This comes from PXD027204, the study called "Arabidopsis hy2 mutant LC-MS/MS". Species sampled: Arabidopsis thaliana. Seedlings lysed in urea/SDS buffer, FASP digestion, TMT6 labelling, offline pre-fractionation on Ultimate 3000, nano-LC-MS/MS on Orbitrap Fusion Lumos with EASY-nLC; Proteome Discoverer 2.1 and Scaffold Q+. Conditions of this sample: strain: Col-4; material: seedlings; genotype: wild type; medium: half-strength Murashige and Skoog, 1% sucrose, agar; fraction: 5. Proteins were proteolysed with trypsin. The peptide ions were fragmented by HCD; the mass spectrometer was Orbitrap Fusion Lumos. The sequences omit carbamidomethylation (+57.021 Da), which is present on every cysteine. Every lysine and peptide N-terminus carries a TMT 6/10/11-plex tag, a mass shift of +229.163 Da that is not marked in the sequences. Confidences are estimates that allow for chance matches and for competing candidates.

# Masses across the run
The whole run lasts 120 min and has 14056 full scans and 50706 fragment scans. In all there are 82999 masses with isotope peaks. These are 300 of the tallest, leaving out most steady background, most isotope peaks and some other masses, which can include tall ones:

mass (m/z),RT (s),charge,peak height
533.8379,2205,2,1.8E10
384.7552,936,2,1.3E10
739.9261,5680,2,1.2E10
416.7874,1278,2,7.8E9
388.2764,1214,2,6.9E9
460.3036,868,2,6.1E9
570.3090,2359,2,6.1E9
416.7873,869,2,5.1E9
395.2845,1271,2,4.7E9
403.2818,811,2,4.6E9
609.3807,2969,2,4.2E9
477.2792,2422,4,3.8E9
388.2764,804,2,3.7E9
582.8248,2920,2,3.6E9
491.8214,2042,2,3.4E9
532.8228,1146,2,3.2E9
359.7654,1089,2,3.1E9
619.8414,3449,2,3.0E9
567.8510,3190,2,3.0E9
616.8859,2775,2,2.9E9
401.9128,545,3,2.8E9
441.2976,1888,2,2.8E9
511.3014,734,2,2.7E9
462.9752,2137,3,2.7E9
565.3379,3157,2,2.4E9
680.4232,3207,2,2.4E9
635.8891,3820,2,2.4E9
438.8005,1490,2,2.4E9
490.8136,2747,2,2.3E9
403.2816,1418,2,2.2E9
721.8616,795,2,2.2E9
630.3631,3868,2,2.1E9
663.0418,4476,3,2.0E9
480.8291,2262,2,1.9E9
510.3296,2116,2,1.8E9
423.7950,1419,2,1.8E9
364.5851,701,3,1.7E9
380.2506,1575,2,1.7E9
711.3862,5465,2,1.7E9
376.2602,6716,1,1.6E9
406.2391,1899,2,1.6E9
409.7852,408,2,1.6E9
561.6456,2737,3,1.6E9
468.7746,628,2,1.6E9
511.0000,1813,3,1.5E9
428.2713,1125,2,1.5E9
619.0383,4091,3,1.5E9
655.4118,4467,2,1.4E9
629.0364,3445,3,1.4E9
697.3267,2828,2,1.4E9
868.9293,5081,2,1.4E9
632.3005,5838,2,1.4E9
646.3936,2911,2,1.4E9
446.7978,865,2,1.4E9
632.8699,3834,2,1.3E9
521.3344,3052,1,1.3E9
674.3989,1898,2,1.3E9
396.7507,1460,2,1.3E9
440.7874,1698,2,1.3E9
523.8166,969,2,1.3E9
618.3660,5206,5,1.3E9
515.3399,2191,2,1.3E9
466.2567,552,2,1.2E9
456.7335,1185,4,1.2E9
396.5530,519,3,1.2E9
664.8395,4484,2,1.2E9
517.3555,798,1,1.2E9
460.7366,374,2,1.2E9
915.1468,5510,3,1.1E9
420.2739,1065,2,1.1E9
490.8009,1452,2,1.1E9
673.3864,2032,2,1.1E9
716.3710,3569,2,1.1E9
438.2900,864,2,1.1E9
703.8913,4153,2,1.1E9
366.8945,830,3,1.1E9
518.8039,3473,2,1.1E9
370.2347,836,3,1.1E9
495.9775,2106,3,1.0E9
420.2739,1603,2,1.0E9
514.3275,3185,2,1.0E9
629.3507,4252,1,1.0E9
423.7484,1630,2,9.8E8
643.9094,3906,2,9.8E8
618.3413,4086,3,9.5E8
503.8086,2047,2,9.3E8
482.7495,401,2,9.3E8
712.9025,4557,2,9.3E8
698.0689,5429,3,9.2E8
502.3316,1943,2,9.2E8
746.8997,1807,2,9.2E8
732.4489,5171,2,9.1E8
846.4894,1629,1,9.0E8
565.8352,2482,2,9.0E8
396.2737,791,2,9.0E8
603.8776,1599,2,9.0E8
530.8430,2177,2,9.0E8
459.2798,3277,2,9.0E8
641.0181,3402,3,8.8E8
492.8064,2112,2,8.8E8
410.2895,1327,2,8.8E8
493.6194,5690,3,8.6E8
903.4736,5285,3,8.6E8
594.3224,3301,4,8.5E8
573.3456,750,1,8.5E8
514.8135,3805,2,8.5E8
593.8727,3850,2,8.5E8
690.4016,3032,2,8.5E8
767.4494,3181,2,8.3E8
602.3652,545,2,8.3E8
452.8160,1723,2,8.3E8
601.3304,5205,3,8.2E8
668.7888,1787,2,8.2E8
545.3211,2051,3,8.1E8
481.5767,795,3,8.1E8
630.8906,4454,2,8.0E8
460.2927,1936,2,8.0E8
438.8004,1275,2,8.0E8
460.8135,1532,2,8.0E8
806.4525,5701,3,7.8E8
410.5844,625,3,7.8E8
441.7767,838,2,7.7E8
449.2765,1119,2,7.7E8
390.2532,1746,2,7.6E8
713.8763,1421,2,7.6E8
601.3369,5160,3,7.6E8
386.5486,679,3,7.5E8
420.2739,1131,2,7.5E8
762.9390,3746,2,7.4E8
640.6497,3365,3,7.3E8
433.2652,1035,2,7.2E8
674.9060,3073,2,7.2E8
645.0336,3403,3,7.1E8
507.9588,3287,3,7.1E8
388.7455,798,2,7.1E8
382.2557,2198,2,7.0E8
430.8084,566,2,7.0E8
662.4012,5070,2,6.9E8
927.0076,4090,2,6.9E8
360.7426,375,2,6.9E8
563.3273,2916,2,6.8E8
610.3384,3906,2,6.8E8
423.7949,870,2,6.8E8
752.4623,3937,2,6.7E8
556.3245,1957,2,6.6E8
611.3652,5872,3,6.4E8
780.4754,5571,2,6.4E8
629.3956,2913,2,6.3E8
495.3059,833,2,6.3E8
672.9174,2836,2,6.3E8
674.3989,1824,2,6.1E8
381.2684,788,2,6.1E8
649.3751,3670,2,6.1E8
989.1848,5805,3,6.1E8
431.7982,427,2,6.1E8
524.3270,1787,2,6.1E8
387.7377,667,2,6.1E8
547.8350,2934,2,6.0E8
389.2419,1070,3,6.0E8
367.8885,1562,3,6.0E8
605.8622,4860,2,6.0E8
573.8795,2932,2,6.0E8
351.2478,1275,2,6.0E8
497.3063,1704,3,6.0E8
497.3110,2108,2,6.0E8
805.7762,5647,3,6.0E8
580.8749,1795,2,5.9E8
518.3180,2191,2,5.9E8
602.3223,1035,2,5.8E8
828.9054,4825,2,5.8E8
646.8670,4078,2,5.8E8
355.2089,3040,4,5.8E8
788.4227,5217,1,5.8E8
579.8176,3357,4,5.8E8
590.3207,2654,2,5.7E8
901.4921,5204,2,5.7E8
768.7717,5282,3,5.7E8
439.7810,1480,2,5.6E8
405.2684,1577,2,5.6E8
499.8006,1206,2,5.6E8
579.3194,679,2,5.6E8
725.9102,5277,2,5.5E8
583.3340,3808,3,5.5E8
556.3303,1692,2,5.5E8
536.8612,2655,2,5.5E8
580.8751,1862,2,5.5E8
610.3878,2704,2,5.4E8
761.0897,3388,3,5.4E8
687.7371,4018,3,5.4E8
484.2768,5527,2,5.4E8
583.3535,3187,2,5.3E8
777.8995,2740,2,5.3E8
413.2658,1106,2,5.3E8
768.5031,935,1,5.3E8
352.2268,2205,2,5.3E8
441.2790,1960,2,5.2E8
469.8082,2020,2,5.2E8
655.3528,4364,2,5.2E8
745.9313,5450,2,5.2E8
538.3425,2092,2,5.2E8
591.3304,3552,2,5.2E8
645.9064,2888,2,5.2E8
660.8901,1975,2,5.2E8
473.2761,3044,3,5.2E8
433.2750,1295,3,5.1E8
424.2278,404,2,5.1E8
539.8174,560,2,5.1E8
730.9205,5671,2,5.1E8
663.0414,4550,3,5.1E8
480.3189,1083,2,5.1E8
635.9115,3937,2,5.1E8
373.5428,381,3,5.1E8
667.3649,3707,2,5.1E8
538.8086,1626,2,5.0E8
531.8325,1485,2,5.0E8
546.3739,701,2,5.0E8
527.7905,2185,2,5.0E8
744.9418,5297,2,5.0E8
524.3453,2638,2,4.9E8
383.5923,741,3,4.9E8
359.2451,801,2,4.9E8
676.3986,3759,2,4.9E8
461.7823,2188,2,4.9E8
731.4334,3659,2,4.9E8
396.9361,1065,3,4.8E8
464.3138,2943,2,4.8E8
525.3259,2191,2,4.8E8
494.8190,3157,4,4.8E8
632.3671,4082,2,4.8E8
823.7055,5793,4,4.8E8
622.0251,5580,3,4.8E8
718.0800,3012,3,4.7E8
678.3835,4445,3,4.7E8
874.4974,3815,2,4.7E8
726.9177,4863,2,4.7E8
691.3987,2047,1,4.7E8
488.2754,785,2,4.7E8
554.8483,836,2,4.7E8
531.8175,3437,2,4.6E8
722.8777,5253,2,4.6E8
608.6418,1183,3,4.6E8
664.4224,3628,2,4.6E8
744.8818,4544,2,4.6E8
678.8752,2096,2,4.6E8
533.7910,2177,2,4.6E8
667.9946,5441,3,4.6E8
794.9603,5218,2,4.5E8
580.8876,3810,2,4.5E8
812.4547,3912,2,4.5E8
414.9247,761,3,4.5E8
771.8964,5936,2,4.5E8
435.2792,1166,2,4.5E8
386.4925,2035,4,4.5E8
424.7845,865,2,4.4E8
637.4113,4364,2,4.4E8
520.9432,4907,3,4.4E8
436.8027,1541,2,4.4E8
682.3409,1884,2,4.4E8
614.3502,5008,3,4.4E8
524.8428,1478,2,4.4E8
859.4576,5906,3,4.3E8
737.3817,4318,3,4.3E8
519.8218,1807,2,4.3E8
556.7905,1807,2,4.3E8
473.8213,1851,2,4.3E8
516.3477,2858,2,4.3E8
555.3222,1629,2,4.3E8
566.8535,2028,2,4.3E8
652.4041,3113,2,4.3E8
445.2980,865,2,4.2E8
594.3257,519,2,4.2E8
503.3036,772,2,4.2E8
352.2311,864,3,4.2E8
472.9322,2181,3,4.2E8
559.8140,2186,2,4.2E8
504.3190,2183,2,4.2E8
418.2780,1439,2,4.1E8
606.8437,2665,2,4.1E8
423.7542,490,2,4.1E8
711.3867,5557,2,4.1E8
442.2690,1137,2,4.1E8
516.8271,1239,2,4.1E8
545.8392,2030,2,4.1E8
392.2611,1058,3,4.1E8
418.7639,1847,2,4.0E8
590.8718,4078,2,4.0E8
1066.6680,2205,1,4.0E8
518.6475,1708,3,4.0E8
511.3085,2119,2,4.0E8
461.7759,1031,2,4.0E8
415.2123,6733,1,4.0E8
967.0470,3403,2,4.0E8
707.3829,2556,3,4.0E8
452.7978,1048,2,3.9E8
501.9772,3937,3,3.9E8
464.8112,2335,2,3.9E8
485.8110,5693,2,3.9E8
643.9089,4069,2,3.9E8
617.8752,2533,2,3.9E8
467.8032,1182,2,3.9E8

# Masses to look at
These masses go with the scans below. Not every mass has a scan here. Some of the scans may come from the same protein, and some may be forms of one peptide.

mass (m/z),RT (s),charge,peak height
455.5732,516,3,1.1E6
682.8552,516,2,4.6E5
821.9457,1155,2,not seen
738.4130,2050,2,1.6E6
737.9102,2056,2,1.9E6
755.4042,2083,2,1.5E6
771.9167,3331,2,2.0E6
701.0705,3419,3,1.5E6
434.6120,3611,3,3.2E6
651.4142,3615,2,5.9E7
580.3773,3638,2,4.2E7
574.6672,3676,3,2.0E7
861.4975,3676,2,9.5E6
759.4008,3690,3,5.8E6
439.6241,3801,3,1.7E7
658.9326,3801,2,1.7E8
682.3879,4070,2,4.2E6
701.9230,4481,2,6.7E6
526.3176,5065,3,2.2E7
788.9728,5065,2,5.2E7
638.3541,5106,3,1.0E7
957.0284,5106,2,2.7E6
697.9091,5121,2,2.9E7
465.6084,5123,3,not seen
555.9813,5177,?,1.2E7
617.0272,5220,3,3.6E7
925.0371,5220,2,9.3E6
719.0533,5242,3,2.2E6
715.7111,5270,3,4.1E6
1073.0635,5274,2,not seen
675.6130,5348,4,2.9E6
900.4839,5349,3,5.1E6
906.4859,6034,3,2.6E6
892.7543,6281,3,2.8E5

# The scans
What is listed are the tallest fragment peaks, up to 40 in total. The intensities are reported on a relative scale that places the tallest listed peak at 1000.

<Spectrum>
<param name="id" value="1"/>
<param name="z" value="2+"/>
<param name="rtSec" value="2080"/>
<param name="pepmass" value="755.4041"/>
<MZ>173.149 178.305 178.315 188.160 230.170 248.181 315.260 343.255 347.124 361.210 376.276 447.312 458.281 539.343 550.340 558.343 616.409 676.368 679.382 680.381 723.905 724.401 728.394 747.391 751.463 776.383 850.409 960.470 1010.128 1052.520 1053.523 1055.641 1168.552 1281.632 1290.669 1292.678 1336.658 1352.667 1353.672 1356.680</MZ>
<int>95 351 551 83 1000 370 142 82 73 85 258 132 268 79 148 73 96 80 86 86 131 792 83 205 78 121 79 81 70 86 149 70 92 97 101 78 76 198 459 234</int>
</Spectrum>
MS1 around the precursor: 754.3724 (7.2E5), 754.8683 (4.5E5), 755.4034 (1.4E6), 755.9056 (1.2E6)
Suggested sequence: IDNMQESSK
Estimated probability: 0.98
From: beta-galactosidase (AT9943_LOCUS13609, A0A7G2EWN3)
Explained peaks:
  376.276 y1
  550.340 y3
  679.382 y4
  1052.520 y7
  343.255 b1
  458.281 b2
  960.470 b6
  315.260 a1
  230.170 cleaved tag

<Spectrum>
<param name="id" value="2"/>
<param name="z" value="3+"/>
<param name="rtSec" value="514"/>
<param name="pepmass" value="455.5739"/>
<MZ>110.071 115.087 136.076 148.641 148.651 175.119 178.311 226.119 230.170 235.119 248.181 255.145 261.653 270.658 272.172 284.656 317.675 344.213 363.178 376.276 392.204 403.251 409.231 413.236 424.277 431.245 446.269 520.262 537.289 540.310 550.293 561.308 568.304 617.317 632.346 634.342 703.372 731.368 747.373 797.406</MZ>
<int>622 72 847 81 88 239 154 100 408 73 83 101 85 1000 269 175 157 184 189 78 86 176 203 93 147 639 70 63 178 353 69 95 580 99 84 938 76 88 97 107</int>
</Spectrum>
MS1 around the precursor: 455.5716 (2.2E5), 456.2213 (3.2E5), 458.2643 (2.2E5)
Suggested sequence: NSHYPQHPR
Estimated probability: 0.99
From: beta-galactosidase (AT9943_LOCUS13609, A0A7G2EWN3)
Explained peaks:
  175.119 y1
  272.172 y2
  409.231 y3
  537.289 y4
  634.342 y5
  317.675 y5 2+
  797.406 y6
  344.213 b1
  431.245 b2
  568.304 b3
  284.656 b3 2+
  731.368 b4
  255.145 y2-NH3
  392.204 y3-NH3
  520.262 y4-NH3
  617.317 y5-NH3
  413.236 b2-H2O
  550.293 b3-H2O
  403.251 a2
  540.310 a3
  703.372 a4
  226.119 PQ internal
  235.119 HP internal
  363.178 PQH internal
  110.071 Imm-H
  136.076 Imm-Y
  230.170 cleaved tag

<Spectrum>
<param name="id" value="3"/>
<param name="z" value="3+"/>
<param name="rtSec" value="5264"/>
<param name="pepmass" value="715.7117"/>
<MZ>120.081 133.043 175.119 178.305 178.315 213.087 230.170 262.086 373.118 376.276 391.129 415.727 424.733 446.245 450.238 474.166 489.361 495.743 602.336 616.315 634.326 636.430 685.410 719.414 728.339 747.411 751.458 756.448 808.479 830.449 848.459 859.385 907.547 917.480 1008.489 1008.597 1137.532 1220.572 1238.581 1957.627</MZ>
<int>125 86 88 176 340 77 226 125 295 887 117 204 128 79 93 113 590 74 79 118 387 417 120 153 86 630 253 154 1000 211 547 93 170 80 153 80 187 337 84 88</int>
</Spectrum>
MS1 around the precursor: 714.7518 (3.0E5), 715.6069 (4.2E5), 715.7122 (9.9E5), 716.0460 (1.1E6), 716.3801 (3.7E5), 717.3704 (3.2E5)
Suggested sequence: TDTSITCETVGDFIK
Estimated probability: 0.99
From: beta-galactosidase (AT9943_LOCUS13609, A0A7G2EWN3)
Explained peaks:
  376.276 y1
  489.361 y2
  636.430 y3
  751.458 y4
  808.479 y5
  907.547 y6
  1008.597 y7
  446.245 b2
  634.326 b4
  747.411 b5
  848.459 b6
  1008.489 b7
  1137.532 b8
  1238.581 b9
  616.315 b4-H2O
  830.449 b6-H2O
  1220.572 b9-H2O
  719.414 a5
  262.086 TC internal
  373.118 TCE-H2O internal
  391.129 TCE internal
  120.081 Imm-F
  133.043 Imm-C(cam)
  230.170 cleaved tag

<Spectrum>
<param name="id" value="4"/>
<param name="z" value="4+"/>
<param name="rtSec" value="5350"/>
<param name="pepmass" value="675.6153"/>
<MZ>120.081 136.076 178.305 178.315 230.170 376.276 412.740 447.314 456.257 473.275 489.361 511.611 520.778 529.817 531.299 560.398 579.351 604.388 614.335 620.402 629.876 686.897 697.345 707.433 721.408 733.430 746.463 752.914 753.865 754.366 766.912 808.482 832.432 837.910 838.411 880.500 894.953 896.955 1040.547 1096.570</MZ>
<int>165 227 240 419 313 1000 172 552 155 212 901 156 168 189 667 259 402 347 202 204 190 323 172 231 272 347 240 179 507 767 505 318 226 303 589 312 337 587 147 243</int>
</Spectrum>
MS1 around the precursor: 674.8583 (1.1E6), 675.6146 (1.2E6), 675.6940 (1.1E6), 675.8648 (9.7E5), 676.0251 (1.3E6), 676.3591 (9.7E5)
Suggested sequence: NKEDIVTNCMEVTSMLK
Estimated probability: 0.99
From: F16A14.27 (Q9LMF3)
Explained peaks:
  376.276 y1
  489.361 y2
  620.402 y3
  707.433 y4
  808.482 y5
  473.275 b4 2+
  529.817 b5 2+
  579.351 b6 2+
  629.876 b7 2+
  686.897 b8 2+
  766.912 b9 2+
  832.432 b10 2+
  896.955 b11 2+
  230.170 cleaved tag

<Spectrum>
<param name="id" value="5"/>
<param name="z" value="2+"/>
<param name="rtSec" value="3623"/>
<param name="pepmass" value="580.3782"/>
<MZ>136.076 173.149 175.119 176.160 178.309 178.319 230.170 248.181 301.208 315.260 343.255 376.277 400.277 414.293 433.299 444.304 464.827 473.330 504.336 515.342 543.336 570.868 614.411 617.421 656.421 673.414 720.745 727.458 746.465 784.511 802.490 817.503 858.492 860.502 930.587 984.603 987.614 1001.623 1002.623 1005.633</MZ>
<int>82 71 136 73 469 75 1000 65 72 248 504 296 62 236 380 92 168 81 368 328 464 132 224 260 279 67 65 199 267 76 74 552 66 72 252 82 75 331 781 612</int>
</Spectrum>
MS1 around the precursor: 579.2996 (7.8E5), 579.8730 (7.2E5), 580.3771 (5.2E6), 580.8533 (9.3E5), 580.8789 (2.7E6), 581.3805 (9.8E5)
Suggested sequence: LAELAGK
Estimated probability: 0.99
From: Nitrilase 3 (NIT3, P46010) (or a close relative)
Explained peaks:
  376.277 y1
  433.299 y2
  504.336 y3
  617.421 y4
  746.465 y5
  817.503 y6
  343.255 b1
  414.293 b2
  543.336 b3
  656.421 b4
  727.458 b5
  315.260 a1
  515.342 a3
  230.170 cleaved tag

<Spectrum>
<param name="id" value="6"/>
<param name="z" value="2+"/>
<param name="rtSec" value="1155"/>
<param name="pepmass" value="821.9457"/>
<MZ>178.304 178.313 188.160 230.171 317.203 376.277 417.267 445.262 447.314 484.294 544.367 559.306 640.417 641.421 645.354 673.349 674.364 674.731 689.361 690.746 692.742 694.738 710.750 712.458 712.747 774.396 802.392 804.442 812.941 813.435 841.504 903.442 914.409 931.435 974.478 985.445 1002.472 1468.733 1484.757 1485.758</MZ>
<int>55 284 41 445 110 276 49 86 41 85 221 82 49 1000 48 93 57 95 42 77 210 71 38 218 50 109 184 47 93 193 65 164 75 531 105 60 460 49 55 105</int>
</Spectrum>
Suggested sequence: SQNNEEAPPAK
Estimated probability: 0.99
From: F16A14.27 (Q9LMF3)
Explained peaks:
  376.277 y1
  447.314 y2
  544.367 y3
  641.421 y4
  712.458 y5
  841.504 y6
  317.203 b1
  445.262 b2
  559.306 b3
  673.349 b4
  802.392 b5
  931.435 b6
  1002.472 b7
  914.409 b6-NH3
  985.445 b7-NH3
  417.267 a2
  645.354 a4
  774.396 a5
  903.442 a6
  974.478 a7
  812.941 precursor-H2O 2+
  813.435 precursor-NH3 2+
  230.171 cleaved tag

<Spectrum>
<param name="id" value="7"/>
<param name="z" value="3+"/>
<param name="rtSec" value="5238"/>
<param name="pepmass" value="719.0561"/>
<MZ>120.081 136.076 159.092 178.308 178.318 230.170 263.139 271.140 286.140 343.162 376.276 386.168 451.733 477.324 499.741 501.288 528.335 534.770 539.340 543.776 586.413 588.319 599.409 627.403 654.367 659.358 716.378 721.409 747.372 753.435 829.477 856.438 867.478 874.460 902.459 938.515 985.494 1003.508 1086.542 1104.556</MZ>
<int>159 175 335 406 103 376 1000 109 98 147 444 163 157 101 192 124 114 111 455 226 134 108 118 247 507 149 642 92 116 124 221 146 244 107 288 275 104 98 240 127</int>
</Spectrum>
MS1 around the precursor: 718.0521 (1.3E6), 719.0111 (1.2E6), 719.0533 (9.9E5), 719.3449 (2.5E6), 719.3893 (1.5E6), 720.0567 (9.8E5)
Suggested sequence: VGDSAGWTTIANVDYK
Estimated probability: 0.99
From: Phytocyanin domain-containing protein (C24_LOCUS23258, A0A5S9Y7R4)
Explained peaks:
  376.276 y1
  539.340 y2
  654.367 y3
  753.435 y4
  867.478 y5
  938.515 y6
  501.288 b3
  588.319 b4
  659.358 b5
  716.378 b6
  902.459 b7
  1003.508 b8
  1104.556 b9
  985.494 b8-H2O
  1086.542 b9-H2O
  874.460 a7
  136.076 Imm-Y
  159.092 Imm-W
  230.170 cleaved tag

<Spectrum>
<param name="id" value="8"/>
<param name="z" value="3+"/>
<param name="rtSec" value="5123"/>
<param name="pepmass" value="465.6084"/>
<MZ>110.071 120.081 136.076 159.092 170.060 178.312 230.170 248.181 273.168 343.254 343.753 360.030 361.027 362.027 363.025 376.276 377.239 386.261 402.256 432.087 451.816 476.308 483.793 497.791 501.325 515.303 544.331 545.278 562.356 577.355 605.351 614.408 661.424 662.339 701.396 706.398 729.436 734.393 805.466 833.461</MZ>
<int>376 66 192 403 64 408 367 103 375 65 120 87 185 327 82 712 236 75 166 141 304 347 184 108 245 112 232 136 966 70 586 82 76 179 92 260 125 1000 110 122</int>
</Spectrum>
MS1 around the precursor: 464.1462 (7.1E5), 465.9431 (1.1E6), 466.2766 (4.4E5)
Suggested sequence: FVEEVWK
Estimated probability: 0.98
From: UDP-glycosyltransferase 74B1 (UGT74B1, O48676)
Explained peaks:
  376.276 y1
  562.356 y2
  661.424 y3
  377.239 b1
  476.308 b2
  605.351 b3
  734.393 b4
  833.461 b5
  273.168 y2-NH3 2+
  577.355 a3
  706.398 a4
  805.466 a5
  120.081 Imm-F
  159.092 Imm-W
  230.170 cleaved tag

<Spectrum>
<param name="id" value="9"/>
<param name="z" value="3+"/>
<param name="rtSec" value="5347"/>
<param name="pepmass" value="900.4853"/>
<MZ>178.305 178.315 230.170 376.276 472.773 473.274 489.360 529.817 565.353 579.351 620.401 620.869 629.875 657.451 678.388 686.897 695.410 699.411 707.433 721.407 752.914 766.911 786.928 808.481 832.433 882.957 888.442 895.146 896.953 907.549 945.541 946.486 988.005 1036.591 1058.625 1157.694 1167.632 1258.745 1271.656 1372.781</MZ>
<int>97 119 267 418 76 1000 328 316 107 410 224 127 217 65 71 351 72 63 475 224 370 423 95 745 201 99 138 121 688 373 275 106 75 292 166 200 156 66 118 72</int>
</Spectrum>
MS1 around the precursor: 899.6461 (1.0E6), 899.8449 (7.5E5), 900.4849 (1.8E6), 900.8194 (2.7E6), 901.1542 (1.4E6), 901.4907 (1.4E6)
The same neutral mass as scan 4, at another charge and at about the same time. Recurring here: scan 4's b9 2+, b10 2+, b11 2+, y1, y2, y3, y4 and y5.
Suggested sequence: NKEDIVTNCMEVTSMLK
Estimated probability: 0.99
From: F16A14.27 (Q9LMF3)
Explained peaks:
  376.276 y1
  489.360 y2
  620.401 y3
  707.433 y4
  808.481 y5
  907.549 y6
  1036.591 y7
  1167.632 y8
  945.541 b4
  473.274 b4 2+
  1058.625 b5
  529.817 b5 2+
  1157.694 b6
  579.351 b6 2+
  1258.745 b7
  629.875 b7 2+
  1372.781 b8
  686.897 b8 2+
  766.911 b9 2+
  832.433 b10 2+
  896.953 b11 2+
  946.486 b12 2+
  620.869 b7-H2O 2+
  678.388 b8-NH3 2+
  888.442 b11-NH3 2+
  988.005 b13-H2O 2+
  230.170 cleaved tag

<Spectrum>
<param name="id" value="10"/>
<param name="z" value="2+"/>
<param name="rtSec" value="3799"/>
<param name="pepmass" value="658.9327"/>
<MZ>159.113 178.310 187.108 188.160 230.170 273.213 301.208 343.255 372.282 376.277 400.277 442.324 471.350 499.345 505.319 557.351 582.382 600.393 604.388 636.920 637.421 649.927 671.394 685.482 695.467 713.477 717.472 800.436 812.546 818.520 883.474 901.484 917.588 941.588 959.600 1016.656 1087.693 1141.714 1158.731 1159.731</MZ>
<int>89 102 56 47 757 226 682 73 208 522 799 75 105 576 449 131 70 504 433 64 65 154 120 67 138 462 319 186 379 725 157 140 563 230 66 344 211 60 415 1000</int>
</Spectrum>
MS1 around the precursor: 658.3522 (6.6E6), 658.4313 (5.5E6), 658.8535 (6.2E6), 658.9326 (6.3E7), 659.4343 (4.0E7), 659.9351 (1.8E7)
Suggested sequence: AVVTLVEK
Estimated probability: 0.99
From: Glutathione S-transferase F10 (GSTF10, P42761)
Explained peaks:
  376.277 y1
  505.319 y2
  604.388 y3
  717.472 y4
  818.520 y5
  917.588 y6
  1016.656 y7
  301.208 b1
  400.277 b2
  499.345 b3
  600.393 b4
  713.477 b5
  812.546 b6
  941.588 b7
  582.382 b4-H2O
  695.467 b5-H2O
  273.213 a1
  372.282 a2
  471.350 a3
  685.482 a5
  649.927 precursor-H2O 2+
  230.170 cleaved tag

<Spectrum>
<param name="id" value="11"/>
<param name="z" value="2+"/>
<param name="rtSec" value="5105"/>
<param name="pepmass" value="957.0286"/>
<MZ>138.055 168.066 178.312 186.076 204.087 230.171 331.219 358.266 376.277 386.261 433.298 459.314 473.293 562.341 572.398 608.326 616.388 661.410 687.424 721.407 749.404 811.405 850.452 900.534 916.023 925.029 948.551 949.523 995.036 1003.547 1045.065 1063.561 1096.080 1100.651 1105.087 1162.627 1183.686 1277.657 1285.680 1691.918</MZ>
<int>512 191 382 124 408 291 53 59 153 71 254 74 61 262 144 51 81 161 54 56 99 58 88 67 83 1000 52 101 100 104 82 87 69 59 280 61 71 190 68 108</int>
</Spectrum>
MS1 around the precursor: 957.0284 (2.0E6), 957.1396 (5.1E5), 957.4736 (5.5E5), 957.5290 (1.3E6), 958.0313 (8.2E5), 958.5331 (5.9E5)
Suggested sequence: GVSFETVNVDLM(+15.99)K
Estimated probability: 0.99
From: Glutathione S-transferase F10 (GSTF10, P42761)
Explained peaks:
  376.277 y1
  386.261 b2
  473.293 b3
  749.404 b5
  850.452 b6
  949.523 b7
  1063.561 b8
  1162.627 b9
  1277.657 b10
  459.314 y2-CH4SO
  572.398 y3-CH4SO
  687.424 y4-CH4SO
  900.534 y6-CH4SO
  1100.651 y8-CH4SO
  358.266 a2
  721.407 a5
  925.029 precursor-CH4SO 2+
  230.171 cleaved tag

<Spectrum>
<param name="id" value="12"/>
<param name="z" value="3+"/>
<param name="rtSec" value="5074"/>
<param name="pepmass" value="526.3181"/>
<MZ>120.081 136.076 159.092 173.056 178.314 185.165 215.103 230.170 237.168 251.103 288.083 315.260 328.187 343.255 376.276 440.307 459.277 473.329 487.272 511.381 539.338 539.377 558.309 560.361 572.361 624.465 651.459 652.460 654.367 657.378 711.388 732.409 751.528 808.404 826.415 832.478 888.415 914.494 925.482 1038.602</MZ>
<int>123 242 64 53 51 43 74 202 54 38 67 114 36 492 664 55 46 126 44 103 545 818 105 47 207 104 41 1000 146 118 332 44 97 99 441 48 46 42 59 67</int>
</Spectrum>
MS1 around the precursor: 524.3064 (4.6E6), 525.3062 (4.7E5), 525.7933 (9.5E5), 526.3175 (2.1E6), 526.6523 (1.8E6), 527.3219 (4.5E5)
Suggested sequence: IPVLVDGDYK
Estimated probability: 0.99
From: Glutathione S-transferase F10 (GSTF10, P42761)
Explained peaks:
  376.276 y1
  539.338 y2
  654.367 y3
  711.388 y4
  826.415 y5
  925.482 y6
  343.255 b1
  440.307 b2
  539.377 b3
  652.460 b4
  751.528 b5
  1038.602 b8
  808.404 y5-H2O
  315.260 a1
  511.381 a3
  624.465 a4
  173.056 DG internal
  215.103 VD internal
  288.083 DGD internal
  328.187 LVD internal
  136.076 Imm-Y
  230.170 cleaved tag

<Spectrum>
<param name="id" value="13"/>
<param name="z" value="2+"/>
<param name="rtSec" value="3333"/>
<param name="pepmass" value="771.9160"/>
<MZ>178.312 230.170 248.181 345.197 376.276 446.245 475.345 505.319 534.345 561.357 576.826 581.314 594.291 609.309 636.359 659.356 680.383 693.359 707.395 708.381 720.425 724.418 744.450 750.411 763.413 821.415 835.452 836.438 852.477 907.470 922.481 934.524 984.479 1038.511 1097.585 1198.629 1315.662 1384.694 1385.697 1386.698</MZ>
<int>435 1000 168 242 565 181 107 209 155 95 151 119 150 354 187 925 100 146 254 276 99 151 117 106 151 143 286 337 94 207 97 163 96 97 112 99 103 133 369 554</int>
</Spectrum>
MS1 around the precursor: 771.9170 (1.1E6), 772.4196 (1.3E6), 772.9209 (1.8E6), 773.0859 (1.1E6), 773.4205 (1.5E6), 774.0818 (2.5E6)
Suggested sequence: DTYVQAMEK
Estimated probability: 0.99
From: Exosome complex exonuclease RRP44 homolog A (RRP44A, Q9SHL7)
Explained peaks:
  376.276 y1
  505.319 y2
  636.359 y3
  707.395 y4
  835.452 y5
  934.524 y6
  1097.585 y7
  1198.629 y8
  345.197 b1
  446.245 b2
  609.309 b3
  708.381 b4
  836.438 b5
  907.470 b6
  1038.511 b7
  581.314 a3
  680.383 a4
  763.413 precursor-NH3 2+
  230.170 cleaved tag

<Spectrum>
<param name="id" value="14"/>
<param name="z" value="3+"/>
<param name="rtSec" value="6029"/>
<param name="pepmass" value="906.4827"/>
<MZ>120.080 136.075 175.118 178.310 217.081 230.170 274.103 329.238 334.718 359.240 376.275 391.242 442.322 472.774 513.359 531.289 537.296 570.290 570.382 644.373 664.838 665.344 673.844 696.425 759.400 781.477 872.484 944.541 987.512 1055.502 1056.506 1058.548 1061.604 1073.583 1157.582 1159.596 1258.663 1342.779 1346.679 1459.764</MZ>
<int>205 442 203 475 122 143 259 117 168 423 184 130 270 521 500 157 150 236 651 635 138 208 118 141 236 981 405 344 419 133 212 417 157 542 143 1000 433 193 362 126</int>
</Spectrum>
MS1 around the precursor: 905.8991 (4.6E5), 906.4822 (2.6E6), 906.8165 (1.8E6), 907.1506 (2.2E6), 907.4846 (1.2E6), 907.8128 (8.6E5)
Suggested sequence: VLAGPNYESEGLVTADLDLGDIAR
Estimated probability: 0.99
From: Nitrilase 3 (NIT3, P46010)
Explained peaks:
  175.118 y1
  359.240 y3
  531.289 y5
  644.373 y6
  759.400 y7
  872.484 y8
  987.512 y9
  1058.548 y10
  1159.596 y11
  1258.663 y12
  329.238 b1
  442.322 b2
  513.359 b3
  570.382 b4
  781.477 b6
  944.541 b7
  1073.583 b8
  1346.679 b11
  1459.764 b12
  217.081 ES internal
  274.103 SEG internal
  136.075 Imm-Y
  230.170 cleaved tag

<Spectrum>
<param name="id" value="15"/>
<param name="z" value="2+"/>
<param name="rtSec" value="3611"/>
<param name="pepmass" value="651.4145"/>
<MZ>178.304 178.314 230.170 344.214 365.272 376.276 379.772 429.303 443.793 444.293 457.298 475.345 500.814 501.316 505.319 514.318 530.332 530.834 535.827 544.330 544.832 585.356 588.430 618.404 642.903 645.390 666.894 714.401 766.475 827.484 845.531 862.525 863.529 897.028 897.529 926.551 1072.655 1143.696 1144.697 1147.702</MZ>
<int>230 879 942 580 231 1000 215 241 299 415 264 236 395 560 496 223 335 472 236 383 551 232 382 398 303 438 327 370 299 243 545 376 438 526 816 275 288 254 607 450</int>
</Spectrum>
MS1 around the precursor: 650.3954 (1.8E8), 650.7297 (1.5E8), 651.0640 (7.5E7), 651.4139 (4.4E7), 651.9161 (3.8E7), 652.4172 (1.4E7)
Suggested sequence: NIGAELVK
Estimated probability: 0.99
From: Chaperonin CPN60-like 2, mitochondrial (At3g13860, Q93ZM7)
Explained peaks:
  376.276 y1
  475.345 y2
  588.430 y3
  845.531 y6
  344.214 b1
  457.298 b2
  514.318 b3
  585.356 b4
  714.401 b5
  827.484 b6
  926.551 b7
  429.303 a2
  642.903 precursor-NH3 2+
  230.170 cleaved tag

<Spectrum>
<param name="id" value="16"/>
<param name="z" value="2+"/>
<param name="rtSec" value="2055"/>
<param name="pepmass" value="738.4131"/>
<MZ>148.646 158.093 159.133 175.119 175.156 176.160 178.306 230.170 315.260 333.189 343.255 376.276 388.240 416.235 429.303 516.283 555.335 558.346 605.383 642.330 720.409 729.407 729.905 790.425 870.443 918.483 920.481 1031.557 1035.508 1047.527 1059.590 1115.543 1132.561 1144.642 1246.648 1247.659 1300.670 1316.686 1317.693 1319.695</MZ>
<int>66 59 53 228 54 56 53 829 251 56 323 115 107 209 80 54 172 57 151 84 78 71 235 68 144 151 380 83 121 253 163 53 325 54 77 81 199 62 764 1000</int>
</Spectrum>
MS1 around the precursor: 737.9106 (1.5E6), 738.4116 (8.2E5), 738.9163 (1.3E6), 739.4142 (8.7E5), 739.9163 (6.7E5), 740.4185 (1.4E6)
Suggested sequence: GEPEIDTQK at M+1
Estimated probability: 0.99
From: Protein BOBBER 1 (BOB1, Q9LV09) (or a close relative)
Explained peaks:
  376.276 y1
  605.383 y3
  720.409 y4
  1059.590 y7
  416.235 b2
  642.330 b4
  870.443 b6
  388.240 a2
  230.170 cleaved tag

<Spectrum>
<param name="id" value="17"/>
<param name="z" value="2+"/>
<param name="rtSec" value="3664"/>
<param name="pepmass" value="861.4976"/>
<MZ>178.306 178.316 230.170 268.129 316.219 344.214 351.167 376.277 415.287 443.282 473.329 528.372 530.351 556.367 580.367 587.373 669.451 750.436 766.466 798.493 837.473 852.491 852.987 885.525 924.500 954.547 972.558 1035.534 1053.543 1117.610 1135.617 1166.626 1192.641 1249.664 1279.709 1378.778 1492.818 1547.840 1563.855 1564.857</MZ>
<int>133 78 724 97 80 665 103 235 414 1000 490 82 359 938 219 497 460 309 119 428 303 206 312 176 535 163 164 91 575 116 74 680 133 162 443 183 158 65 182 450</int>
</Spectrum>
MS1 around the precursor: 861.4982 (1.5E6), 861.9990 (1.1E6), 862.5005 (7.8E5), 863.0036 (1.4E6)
Suggested sequence: NVIIESSYGGPK
Estimated probability: 0.99
From: Chaperonin CPN60-like 2, mitochondrial (At3g13860, Q93ZM7)
Explained peaks:
  376.277 y1
  473.329 y2
  530.351 y3
  587.373 y4
  750.436 y5
  837.473 y6
  924.500 y7
  1053.543 y8
  1166.626 y9
  1279.709 y10
  1378.778 y11
  344.214 b1
  443.282 b2
  556.367 b3
  669.451 b4
  798.493 b5
  885.525 b6
  972.558 b7
  1135.617 b8
  1192.641 b9
  1249.664 b10
  1035.534 y8-H2O
  954.547 b7-H2O
  1117.610 b8-H2O
  316.219 a1
  415.287 a2
  528.372 a3
  852.491 precursor-H2O 2+
  852.987 precursor-NH3 2+
  230.170 cleaved tag

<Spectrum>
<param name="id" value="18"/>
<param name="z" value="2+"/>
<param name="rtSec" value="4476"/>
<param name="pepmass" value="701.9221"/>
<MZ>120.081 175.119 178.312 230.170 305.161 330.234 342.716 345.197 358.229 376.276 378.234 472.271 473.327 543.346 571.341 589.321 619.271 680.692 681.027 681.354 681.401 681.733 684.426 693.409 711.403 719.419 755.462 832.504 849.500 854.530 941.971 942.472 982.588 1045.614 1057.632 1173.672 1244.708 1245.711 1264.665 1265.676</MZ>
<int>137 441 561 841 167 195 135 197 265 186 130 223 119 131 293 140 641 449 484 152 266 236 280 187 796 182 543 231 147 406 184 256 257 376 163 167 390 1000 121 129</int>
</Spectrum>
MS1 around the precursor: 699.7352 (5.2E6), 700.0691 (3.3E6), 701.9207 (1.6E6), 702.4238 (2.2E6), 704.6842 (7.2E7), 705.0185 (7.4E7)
Suggested sequence: QNVLAVQVFR
Estimated probability: 0.99
From: beta-galactosidase (AT9943_LOCUS13609, A0A7G2EWN3)
Explained peaks:
  175.119 y1
  719.419 y6
  832.504 y7
  1045.614 y9
  358.229 b1
  472.271 b2
  571.341 b3
  684.426 b4
  755.462 b5
  854.530 b6
  982.588 b7
  305.161 y2-NH3
  330.234 a1
  543.346 a3
  693.409 precursor-NH3 2+
  120.081 Imm-F
  230.170 cleaved tag

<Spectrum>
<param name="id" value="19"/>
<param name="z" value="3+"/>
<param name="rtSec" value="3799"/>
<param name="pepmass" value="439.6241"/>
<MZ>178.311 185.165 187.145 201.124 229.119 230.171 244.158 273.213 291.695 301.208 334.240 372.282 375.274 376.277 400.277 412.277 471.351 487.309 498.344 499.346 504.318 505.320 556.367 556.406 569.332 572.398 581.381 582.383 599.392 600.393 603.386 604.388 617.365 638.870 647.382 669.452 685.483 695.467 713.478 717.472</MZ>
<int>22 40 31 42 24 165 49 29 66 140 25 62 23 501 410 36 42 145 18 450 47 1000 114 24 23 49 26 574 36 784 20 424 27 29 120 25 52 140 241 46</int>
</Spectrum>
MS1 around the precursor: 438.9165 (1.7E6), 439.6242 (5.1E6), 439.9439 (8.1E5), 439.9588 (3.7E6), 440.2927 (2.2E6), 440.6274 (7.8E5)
Same neutral mass as scan 10, at another charge and at about the same time. The peaks in common include that scan's b2, b3, b4, b5, y1, y2, y3 and y4.
Suggested sequence: AVVTLVEK
Estimated probability: 0.99
From: Glutathione S-transferase F10 (GSTF10, P42761)
Explained peaks:
  376.277 y1
  505.320 y2
  604.388 y3
  717.472 y4
  301.208 b1
  400.277 b2
  499.346 b3
  600.393 b4
  713.478 b5
  487.309 y2-H2O
  244.158 y2-H2O 2+
  582.383 b4-H2O
  695.467 b5-H2O
  273.213 a1
  372.282 a2
  471.351 a3
  572.398 a4
  685.483 a5
  201.124 VT internal
  229.119 VE internal
  230.171 cleaved tag

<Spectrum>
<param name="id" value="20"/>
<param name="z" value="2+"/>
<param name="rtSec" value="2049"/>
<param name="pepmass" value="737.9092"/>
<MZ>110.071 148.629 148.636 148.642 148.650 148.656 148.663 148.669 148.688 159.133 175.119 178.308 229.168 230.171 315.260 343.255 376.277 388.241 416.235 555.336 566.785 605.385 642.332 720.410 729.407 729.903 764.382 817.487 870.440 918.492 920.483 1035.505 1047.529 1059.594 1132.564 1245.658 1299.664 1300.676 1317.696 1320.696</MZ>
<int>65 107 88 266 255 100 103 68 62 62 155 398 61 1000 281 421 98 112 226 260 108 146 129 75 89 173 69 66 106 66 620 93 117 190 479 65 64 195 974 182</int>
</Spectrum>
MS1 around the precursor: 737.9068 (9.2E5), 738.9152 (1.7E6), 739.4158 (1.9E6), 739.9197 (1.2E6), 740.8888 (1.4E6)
Suggested sequence: GEPEIDTQK
Estimated probability: 0.90
From: Protein BOBBER 1 (BOB1, Q9LV09) (or a close relative)
Explained peaks:
  376.277 y1
  605.385 y3
  720.410 y4
  1059.594 y7
  416.235 b2
  642.332 b4
  870.440 b6
  388.241 a2
  729.407 precursor-NH3 2+
  230.171 cleaved tag

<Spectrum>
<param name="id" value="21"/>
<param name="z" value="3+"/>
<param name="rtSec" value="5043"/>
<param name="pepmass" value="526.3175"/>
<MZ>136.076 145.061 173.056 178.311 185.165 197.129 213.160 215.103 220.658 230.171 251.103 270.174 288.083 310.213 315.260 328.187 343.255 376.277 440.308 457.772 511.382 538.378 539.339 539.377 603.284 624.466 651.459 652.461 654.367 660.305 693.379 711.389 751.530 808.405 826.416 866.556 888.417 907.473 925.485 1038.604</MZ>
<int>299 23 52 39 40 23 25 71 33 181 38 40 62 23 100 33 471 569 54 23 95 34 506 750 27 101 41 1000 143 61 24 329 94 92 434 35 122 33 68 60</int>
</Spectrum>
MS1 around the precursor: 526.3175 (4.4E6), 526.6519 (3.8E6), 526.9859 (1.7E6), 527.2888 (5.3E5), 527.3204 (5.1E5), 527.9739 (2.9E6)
The same precursor as scan 12. Recurring here: scan 12's b5, b8, y1, y2, y3, y4, y5 and y6.
Suggested sequence: IPVLVDGDYK
Estimated probability: 0.99
From: Glutathione S-transferase F10 (GSTF10, P42761)
Explained peaks:
  376.277 y1
  539.339 y2
  270.174 y2 2+
  654.367 y3
  711.389 y4
  826.416 y5
  925.485 y6
  343.255 b1
  440.308 b2
  539.377 b3
  652.461 b4
  751.530 b5
  866.556 b6
  1038.604 b8
  693.379 y4-H2O
  808.405 y5-H2O
  907.473 y6-H2O
  315.260 a1
  511.382 a3
  624.466 a4
  145.061 DG-CO internal
  173.056 DG internal
  185.165 VL-CO internal
  197.129 PV internal
  213.160 VL internal
  215.103 VD internal
  288.083 DGD internal
  310.213 PVL internal
  328.187 LVD internal
  136.076 Imm-Y
  230.171 cleaved tag

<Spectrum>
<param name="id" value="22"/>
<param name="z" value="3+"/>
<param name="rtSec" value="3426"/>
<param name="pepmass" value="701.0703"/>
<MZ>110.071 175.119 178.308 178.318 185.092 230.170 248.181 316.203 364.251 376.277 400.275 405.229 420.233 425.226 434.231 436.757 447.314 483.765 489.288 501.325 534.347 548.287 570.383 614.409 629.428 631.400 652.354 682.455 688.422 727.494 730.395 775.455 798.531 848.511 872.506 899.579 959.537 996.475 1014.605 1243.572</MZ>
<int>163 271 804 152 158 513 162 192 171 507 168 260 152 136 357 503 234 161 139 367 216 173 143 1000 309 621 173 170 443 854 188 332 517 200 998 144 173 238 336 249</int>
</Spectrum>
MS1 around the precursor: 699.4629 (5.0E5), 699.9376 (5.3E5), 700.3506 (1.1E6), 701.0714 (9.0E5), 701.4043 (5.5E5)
Suggested sequence: AVTIIATDQSPSGPSAK
Estimated probability: 0.99
From: Expansin-B1 (EXPB1, Q9SKU2)
Explained peaks:
  376.277 y1
  447.314 y2
  534.347 y3
  631.400 y4
  316.203 y4 2+
  688.422 y5
  775.455 y6
  872.506 y7
  436.757 y7 2+
  959.537 y8
  400.275 b2
  501.325 b3
  614.409 b4
  727.494 b5
  798.531 b6
  899.579 b7
  1014.605 b8
  185.092 SP internal
  230.170 cleaved tag

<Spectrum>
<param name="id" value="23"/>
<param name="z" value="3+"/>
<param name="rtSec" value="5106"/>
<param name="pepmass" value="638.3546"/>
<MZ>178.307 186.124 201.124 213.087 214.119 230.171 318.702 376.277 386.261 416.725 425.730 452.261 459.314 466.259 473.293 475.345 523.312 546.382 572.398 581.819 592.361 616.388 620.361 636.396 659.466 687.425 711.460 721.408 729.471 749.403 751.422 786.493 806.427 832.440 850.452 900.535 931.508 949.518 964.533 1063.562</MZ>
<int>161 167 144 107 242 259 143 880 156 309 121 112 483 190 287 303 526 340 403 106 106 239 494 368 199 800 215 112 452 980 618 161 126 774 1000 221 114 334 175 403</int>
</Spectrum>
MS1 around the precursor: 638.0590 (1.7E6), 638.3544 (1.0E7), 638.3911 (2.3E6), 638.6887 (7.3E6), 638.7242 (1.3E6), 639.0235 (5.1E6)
The same neutral mass as scan 11, in a different charge state and at about the same time. The peaks in common include that scan's b2, b3, b5, b6, b7, b8 and y1.
Suggested sequence: GVSFETVNVDLM(+15.99)K
Estimated probability: 0.99
From: Glutathione S-transferase F10 (GSTF10, P42761)
Explained peaks:
  376.277 y1
  523.312 y2
  636.396 y3
  318.702 y3 2+
  751.422 y4
  964.533 y6
  386.261 b2
  473.293 b3
  620.361 b4
  749.403 b5
  850.452 b6
  949.518 b7
  1063.562 b8
  459.314 y2-CH4SO
  572.398 y3-CH4SO
  687.425 y4-CH4SO
  786.493 y5-CH4SO
  900.535 y6-CH4SO
  832.440 b6-H2O
  931.508 b7-H2O
  721.408 a5
  186.124 VN-CO internal
  201.124 TV internal
  214.119 VN internal
  230.171 cleaved tag

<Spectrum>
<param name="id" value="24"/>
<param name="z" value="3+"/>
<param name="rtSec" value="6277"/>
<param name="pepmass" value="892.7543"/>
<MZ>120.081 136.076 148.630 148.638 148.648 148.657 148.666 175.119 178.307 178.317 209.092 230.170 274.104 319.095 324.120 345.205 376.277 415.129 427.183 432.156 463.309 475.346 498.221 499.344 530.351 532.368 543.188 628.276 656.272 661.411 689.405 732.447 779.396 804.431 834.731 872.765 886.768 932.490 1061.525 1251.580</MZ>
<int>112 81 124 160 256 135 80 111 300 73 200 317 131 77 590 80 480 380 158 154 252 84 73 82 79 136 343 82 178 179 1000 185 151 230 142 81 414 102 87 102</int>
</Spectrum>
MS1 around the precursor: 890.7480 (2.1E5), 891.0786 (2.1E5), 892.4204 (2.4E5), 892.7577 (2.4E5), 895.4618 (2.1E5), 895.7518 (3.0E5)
Suggested sequence: not identified

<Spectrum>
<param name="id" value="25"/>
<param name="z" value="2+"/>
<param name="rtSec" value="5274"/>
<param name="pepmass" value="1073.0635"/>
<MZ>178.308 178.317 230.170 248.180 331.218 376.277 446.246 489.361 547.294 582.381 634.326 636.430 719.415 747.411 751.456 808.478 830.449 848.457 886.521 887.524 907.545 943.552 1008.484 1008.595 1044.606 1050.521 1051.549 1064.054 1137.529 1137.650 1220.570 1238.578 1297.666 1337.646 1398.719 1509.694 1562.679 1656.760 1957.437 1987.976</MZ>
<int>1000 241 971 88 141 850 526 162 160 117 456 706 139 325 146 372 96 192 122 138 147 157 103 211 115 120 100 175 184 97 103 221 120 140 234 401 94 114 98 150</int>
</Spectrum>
The same neutral mass as scan 3, at another charge and at about the same time. Shared peaks include scan 3's b9, y1, y2, y3, y4, y5, y6 and y7.
Suggested sequence: TDTSITCETVGDFIK
Estimated probability: 0.99
From: beta-galactosidase (AT9943_LOCUS13609, A0A7G2EWN3)
Explained peaks:
  376.277 y1
  489.361 y2
  636.430 y3
  751.456 y4
  808.478 y5
  907.545 y6
  1008.595 y7
  1297.666 y9
  1398.719 y10
  331.218 b1
  446.246 b2
  547.294 b3
  634.326 b4
  747.411 b5
  848.457 b6
  1008.484 b7
  1137.529 b8
  1238.578 b9
  1337.646 b10
  1509.694 b12
  1656.760 b13
  830.449 b6-H2O
  1220.570 b9-H2O
  719.415 a5
  1064.054 precursor-H2O 2+
  230.170 cleaved tag

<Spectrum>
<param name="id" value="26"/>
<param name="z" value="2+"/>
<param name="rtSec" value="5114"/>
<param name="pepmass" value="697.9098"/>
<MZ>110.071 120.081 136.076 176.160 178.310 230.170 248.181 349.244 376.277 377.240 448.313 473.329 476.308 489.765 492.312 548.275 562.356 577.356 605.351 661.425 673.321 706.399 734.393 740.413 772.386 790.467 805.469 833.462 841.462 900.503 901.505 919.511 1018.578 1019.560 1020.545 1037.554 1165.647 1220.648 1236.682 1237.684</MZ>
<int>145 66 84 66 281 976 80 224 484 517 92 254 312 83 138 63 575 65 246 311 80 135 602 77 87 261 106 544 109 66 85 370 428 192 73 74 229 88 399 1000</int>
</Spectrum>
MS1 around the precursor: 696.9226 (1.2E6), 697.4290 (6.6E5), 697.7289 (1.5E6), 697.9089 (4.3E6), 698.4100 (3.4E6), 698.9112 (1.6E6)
The same neutral mass as scan 8, in a different charge state and at about the same time. Recurring here: scan 8's b1, b2, b3, b4, b5, y1, y2 and y3.
Suggested sequence: FVEEVWK
Estimated probability: 0.99
From: UDP-glycosyltransferase 74B1 (UGT74B1, O48676)
Explained peaks:
  376.277 y1
  562.356 y2
  661.425 y3
  790.467 y4
  919.511 y5
  1018.578 y6
  377.240 b1
  476.308 b2
  605.351 b3
  734.393 b4
  833.462 b5
  901.505 y5-H2O
  349.244 a1
  448.313 a2
  577.356 a3
  706.399 a4
  805.469 a5
  120.081 Imm-F
  230.170 cleaved tag

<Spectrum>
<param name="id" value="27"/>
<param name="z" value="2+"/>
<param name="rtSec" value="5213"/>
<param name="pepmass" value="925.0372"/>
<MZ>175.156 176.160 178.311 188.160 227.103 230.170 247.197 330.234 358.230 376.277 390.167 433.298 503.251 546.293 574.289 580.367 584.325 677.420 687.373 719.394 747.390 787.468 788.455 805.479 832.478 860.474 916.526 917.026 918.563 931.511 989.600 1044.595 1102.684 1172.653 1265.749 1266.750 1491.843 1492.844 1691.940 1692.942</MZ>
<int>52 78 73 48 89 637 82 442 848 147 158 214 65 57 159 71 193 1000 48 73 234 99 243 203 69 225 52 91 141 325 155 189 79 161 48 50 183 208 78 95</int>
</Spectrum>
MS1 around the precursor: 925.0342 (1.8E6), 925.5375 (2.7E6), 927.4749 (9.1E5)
Suggested sequence: QPEYLAIQPFGK
Estimated probability: 0.99
From: Glutathione S-transferase F10 (GSTF10, P42761)
Explained peaks:
  376.277 y1
  433.298 y2
  580.367 y3
  677.420 y4
  805.479 y5
  918.563 y6
  989.600 y7
  1102.684 y8
  1265.749 y9
  1491.843 y11
  358.230 b1
  584.325 b3
  747.390 b4
  860.474 b5
  931.511 b6
  1044.595 b7
  1172.653 b8
  788.455 y5-NH3
  330.234 a1
  719.394 a4
  832.478 a5
  916.526 precursor-NH3 2+
  227.103 PE internal
  390.167 PEY internal
  503.251 PEYL internal
  574.289 PEYLA internal
  687.373 PEYLAI internal
  230.170 cleaved tag
  917.026 precursor-NH3 2+ isotope
  1266.750 y9 isotope
  1492.844 y11 isotope

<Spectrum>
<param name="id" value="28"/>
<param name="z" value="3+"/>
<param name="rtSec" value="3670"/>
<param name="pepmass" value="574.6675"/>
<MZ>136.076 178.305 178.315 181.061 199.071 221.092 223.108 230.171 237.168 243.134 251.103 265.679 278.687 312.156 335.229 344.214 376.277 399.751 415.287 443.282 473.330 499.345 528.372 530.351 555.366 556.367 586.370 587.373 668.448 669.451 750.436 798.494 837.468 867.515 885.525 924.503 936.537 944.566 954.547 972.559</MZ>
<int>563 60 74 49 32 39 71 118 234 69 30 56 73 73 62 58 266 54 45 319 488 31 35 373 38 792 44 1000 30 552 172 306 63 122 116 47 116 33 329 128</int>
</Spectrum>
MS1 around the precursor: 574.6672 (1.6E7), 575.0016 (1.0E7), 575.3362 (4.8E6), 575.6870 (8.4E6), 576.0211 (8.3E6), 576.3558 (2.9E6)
Same neutral mass as scan 17, at another charge and at about the same time. Shared peaks include scan 17's b7, y1, y2, y3, y4, y5, y6 and y7.
Suggested sequence: NVIIESSYGGPK
Estimated probability: 0.99
From: Chaperonin CPN60-like 2, mitochondrial (At3g13860, Q93ZM7)
Explained peaks:
  376.277 y1
  473.330 y2
  237.168 y2 2+
  530.351 y3
  265.679 y3 2+
  587.373 y4
  750.436 y5
  837.468 y6
  924.503 y7
  344.214 b1
  443.282 b2
  556.367 b3
  669.451 b4
  798.494 b5
  885.525 b6
  972.559 b7
  867.515 b6-H2O
  954.547 b7-H2O
  415.287 a2
  528.372 a3
  944.566 a7
  221.092 YG internal
  223.108 SY-CO internal
  243.134 IE internal
  251.103 SY internal
  136.076 Imm-Y
  230.171 cleaved tag

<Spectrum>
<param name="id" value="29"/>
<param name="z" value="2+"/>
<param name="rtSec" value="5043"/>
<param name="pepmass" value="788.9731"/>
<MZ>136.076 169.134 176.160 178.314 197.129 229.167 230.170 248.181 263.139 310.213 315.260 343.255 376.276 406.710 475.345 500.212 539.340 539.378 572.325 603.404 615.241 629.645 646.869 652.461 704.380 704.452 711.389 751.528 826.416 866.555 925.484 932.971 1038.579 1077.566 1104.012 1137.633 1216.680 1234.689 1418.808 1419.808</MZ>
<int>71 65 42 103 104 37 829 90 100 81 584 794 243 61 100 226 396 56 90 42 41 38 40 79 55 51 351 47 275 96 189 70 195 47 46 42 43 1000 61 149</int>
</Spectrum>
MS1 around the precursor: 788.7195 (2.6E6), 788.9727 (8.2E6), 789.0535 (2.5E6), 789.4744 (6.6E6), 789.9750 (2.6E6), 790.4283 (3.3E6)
The same neutral mass as scan 12, at another charge. Shared peaks include scan 12's b3, b4, b5, y1, y2, y4, y5 and y6.
Suggested sequence: IPVLVDGDYK
Estimated probability: 0.99
From: Glutathione S-transferase F10 (GSTF10, P42761)
Explained peaks:
  376.276 y1
  539.340 y2
  711.389 y4
  826.416 y5
  925.484 y6
  1137.633 y8
  1234.689 y9
  343.255 b1
  539.378 b3
  652.461 b4
  751.528 b5
  866.555 b6
  1216.680 y9-H2O
  315.260 a1
  169.134 PV-CO internal
  197.129 PV internal
  310.213 PVL internal
  136.076 Imm-Y
  230.170 cleaved tag

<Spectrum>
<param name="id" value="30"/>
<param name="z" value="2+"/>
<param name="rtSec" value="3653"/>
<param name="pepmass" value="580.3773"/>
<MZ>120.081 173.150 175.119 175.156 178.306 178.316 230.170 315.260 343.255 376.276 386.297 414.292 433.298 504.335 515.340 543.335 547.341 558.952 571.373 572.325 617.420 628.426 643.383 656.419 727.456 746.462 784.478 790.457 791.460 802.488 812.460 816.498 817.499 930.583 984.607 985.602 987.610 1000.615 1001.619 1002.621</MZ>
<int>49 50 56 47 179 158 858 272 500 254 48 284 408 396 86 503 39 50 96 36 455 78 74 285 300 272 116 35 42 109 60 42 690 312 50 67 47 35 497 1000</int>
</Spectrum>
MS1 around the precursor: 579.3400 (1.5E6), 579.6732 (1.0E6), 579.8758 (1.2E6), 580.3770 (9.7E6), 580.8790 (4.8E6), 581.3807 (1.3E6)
The same precursor as scan 5. Shared peaks include that scan's b4, b5, y1, y2, y3, y4, y5 and y6.
Suggested sequence: LAELAGK
Estimated probability: 0.99
From: Nitrilase 3 (NIT3, P46010) (or a close relative)
Explained peaks:
  376.276 y1
  433.298 y2
  504.335 y3
  617.420 y4
  746.462 y5
  817.499 y6
  343.255 b1
  414.292 b2
  543.335 b3
  656.419 b4
  727.456 b5
  784.478 b6
  315.260 a1
  386.297 a2
  515.340 a3
  628.426 a4
  571.373 precursor-H2O 2+
  230.170 cleaved tag

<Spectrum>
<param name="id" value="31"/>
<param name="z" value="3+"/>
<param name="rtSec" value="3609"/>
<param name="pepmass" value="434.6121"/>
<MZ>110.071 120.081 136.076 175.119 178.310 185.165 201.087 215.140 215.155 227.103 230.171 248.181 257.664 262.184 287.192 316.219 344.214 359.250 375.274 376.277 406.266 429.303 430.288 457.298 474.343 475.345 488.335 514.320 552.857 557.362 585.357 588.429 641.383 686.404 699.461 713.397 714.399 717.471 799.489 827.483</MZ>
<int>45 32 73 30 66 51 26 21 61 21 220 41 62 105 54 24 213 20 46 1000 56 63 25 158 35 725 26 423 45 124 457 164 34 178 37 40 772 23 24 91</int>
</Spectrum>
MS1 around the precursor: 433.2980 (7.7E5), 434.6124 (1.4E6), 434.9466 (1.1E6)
The same neutral mass as scan 15, at another charge and at about the same time. Shared peaks include scan 15's b2, b3, b4, b5, b6, y1, y2 and y3.
Suggested sequence: NIGAELVK
Estimated probability: 0.99
From: Chaperonin CPN60-like 2, mitochondrial (At3g13860, Q93ZM7)
Explained peaks:
  376.277 y1
  475.345 y2
  588.429 y3
  717.471 y4
  344.214 b1
  457.298 b2
  514.320 b3
  585.357 b4
  714.399 b5
  827.483 b6
  359.250 y1-NH3
  699.461 y4-H2O
  316.219 a1
  429.303 a2
  557.362 a4
  686.404 a5
  799.489 a6
  201.087 AE internal
  230.171 cleaved tag

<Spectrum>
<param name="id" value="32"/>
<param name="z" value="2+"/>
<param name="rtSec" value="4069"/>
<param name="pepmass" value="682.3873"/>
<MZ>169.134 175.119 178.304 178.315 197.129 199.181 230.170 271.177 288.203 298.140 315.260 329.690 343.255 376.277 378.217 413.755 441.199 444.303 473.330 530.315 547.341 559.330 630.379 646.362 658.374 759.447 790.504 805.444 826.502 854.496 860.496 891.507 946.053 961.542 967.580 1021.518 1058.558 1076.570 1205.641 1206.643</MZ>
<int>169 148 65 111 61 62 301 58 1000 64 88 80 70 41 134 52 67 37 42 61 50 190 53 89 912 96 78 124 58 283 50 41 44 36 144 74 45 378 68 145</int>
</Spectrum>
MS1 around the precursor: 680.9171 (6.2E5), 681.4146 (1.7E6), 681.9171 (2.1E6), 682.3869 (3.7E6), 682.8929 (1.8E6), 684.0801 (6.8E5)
Suggested sequence: LTDSLTTDLR
Estimated probability: 0.99
From: Exosome complex exonuclease RRP44 homolog A (RRP44A, Q9SHL7)
Explained peaks:
  175.119 y1
  288.203 y2
  805.444 y7
  1021.518 y9
  343.255 b1
  444.303 b2
  559.330 b3
  646.362 b4
  759.447 b5
  860.496 b6
  961.542 b7
  1076.570 b8
  271.177 y2-NH3
  1058.558 b8-H2O
  315.260 a1
  230.170 cleaved tag

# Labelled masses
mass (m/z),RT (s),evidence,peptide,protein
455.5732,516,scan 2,NSHYPQHPR,beta-galactosidase (A0A7G2EWN3)
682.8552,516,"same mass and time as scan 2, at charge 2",NSHYPQHPR,beta-galactosidase (A0A7G2EWN3)
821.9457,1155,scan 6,SQNNEEAPPAK,F16A14.27 (Q9LMF3)
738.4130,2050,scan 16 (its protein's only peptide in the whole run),GEPEIDTQK at M+1,BOB1 (or a close relative) (rests on one peptide)
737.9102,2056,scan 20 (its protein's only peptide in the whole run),GEPEIDTQK,BOB1 (or a close relative) (rests on one peptide)
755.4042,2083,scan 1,IDNMQESSK,beta-galactosidase (A0A7G2EWN3)
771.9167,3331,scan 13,DTYVQAMEK,RRP44A
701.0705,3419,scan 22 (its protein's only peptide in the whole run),AVTIIATDQSPSGPSAK,EXPB1 (rests on one peptide)
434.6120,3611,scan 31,NIGAELVK,At3g13860
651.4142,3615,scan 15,NIGAELVK,At3g13860
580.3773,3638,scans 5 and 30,LAELAGK,NIT3 (or a close relative)
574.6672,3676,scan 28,NVIIESSYGGPK,At3g13860
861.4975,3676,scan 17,NVIIESSYGGPK,At3g13860
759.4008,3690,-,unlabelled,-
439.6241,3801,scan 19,AVVTLVEK,GSTF10
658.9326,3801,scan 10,AVVTLVEK,GSTF10
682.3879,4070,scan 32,LTDSLTTDLR,RRP44A
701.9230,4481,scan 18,QNVLAVQVFR,beta-galactosidase (A0A7G2EWN3)
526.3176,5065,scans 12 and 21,IPVLVDGDYK,GSTF10
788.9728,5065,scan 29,IPVLVDGDYK,GSTF10
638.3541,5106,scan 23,GVSFETVNVDLM(+15.99)K,GSTF10
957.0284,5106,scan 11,GVSFETVNVDLM(+15.99)K,GSTF10
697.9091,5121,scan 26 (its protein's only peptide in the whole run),FVEEVWK,UGT74B1 (rests on one peptide)
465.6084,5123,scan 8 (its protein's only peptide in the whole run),FVEEVWK,UGT74B1 (rests on one peptide)
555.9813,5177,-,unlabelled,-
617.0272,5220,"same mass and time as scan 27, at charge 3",QPEYLAIQPFGK,GSTF10
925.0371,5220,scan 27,QPEYLAIQPFGK,GSTF10
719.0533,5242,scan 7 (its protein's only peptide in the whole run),VGDSAGWTTIANVDYK,Phytocyanin domain-containing protein (A0A5S9Y7R4) (rests on one peptide)
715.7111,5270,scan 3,TDTSITCETVGDFIK,beta-galactosidase (A0A7G2EWN3)
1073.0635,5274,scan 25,TDTSITCETVGDFIK,beta-galactosidase (A0A7G2EWN3)
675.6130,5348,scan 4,NKEDIVTNCMEVTSMLK,F16A14.27 (Q9LMF3)
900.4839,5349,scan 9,NKEDIVTNCMEVTSMLK,F16A14.27 (Q9LMF3)
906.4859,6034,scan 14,VLAGPNYESEGLVTADLDLGDIAR,NIT3
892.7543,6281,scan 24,unlabelled,-

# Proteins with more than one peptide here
- Scans 1, 2, 3, 18 and 25: 4 peptides of beta-galactosidase (AT9943_LOCUS13609, A0A7G2EWN3). These scans cover residues 258-267, 323-331, 482-490 and 827-841 of its 1361 residues.
- Scans 4, 6 and 9: 2 peptides of F16A14.27 (Q9LMF3). These scans cover residues 19-29 and 110-126 of its 318 residues.
- Scans 5, 14 and 30: 2 peptides of Nitrilase 3 (NIT3, P46010). These scans cover residues 110-116 and 279-302 of its 346 residues. 1 of the peptides could also come from a close relative.
- Scans 10, 11, 12, 19, 21, 23, 27 and 29: 4 peptides of Glutathione S-transferase F10 (GSTF10, P42761). These scans cover residues 16-36 and 41-62 of its 215 residues.
- Scans 13 and 32: 2 peptides of Exosome complex exonuclease RRP44 homolog A (RRP44A, Q9SHL7). These scans cover residues 116-124 and 604-613 of its 933 residues.
- Scans 15, 17, 28 and 31: 2 peptides of Chaperonin CPN60-like 2, mitochondrial (At3g13860, Q93ZM7). These scans cover residues 67-78 and 98-105 of its 572 residues.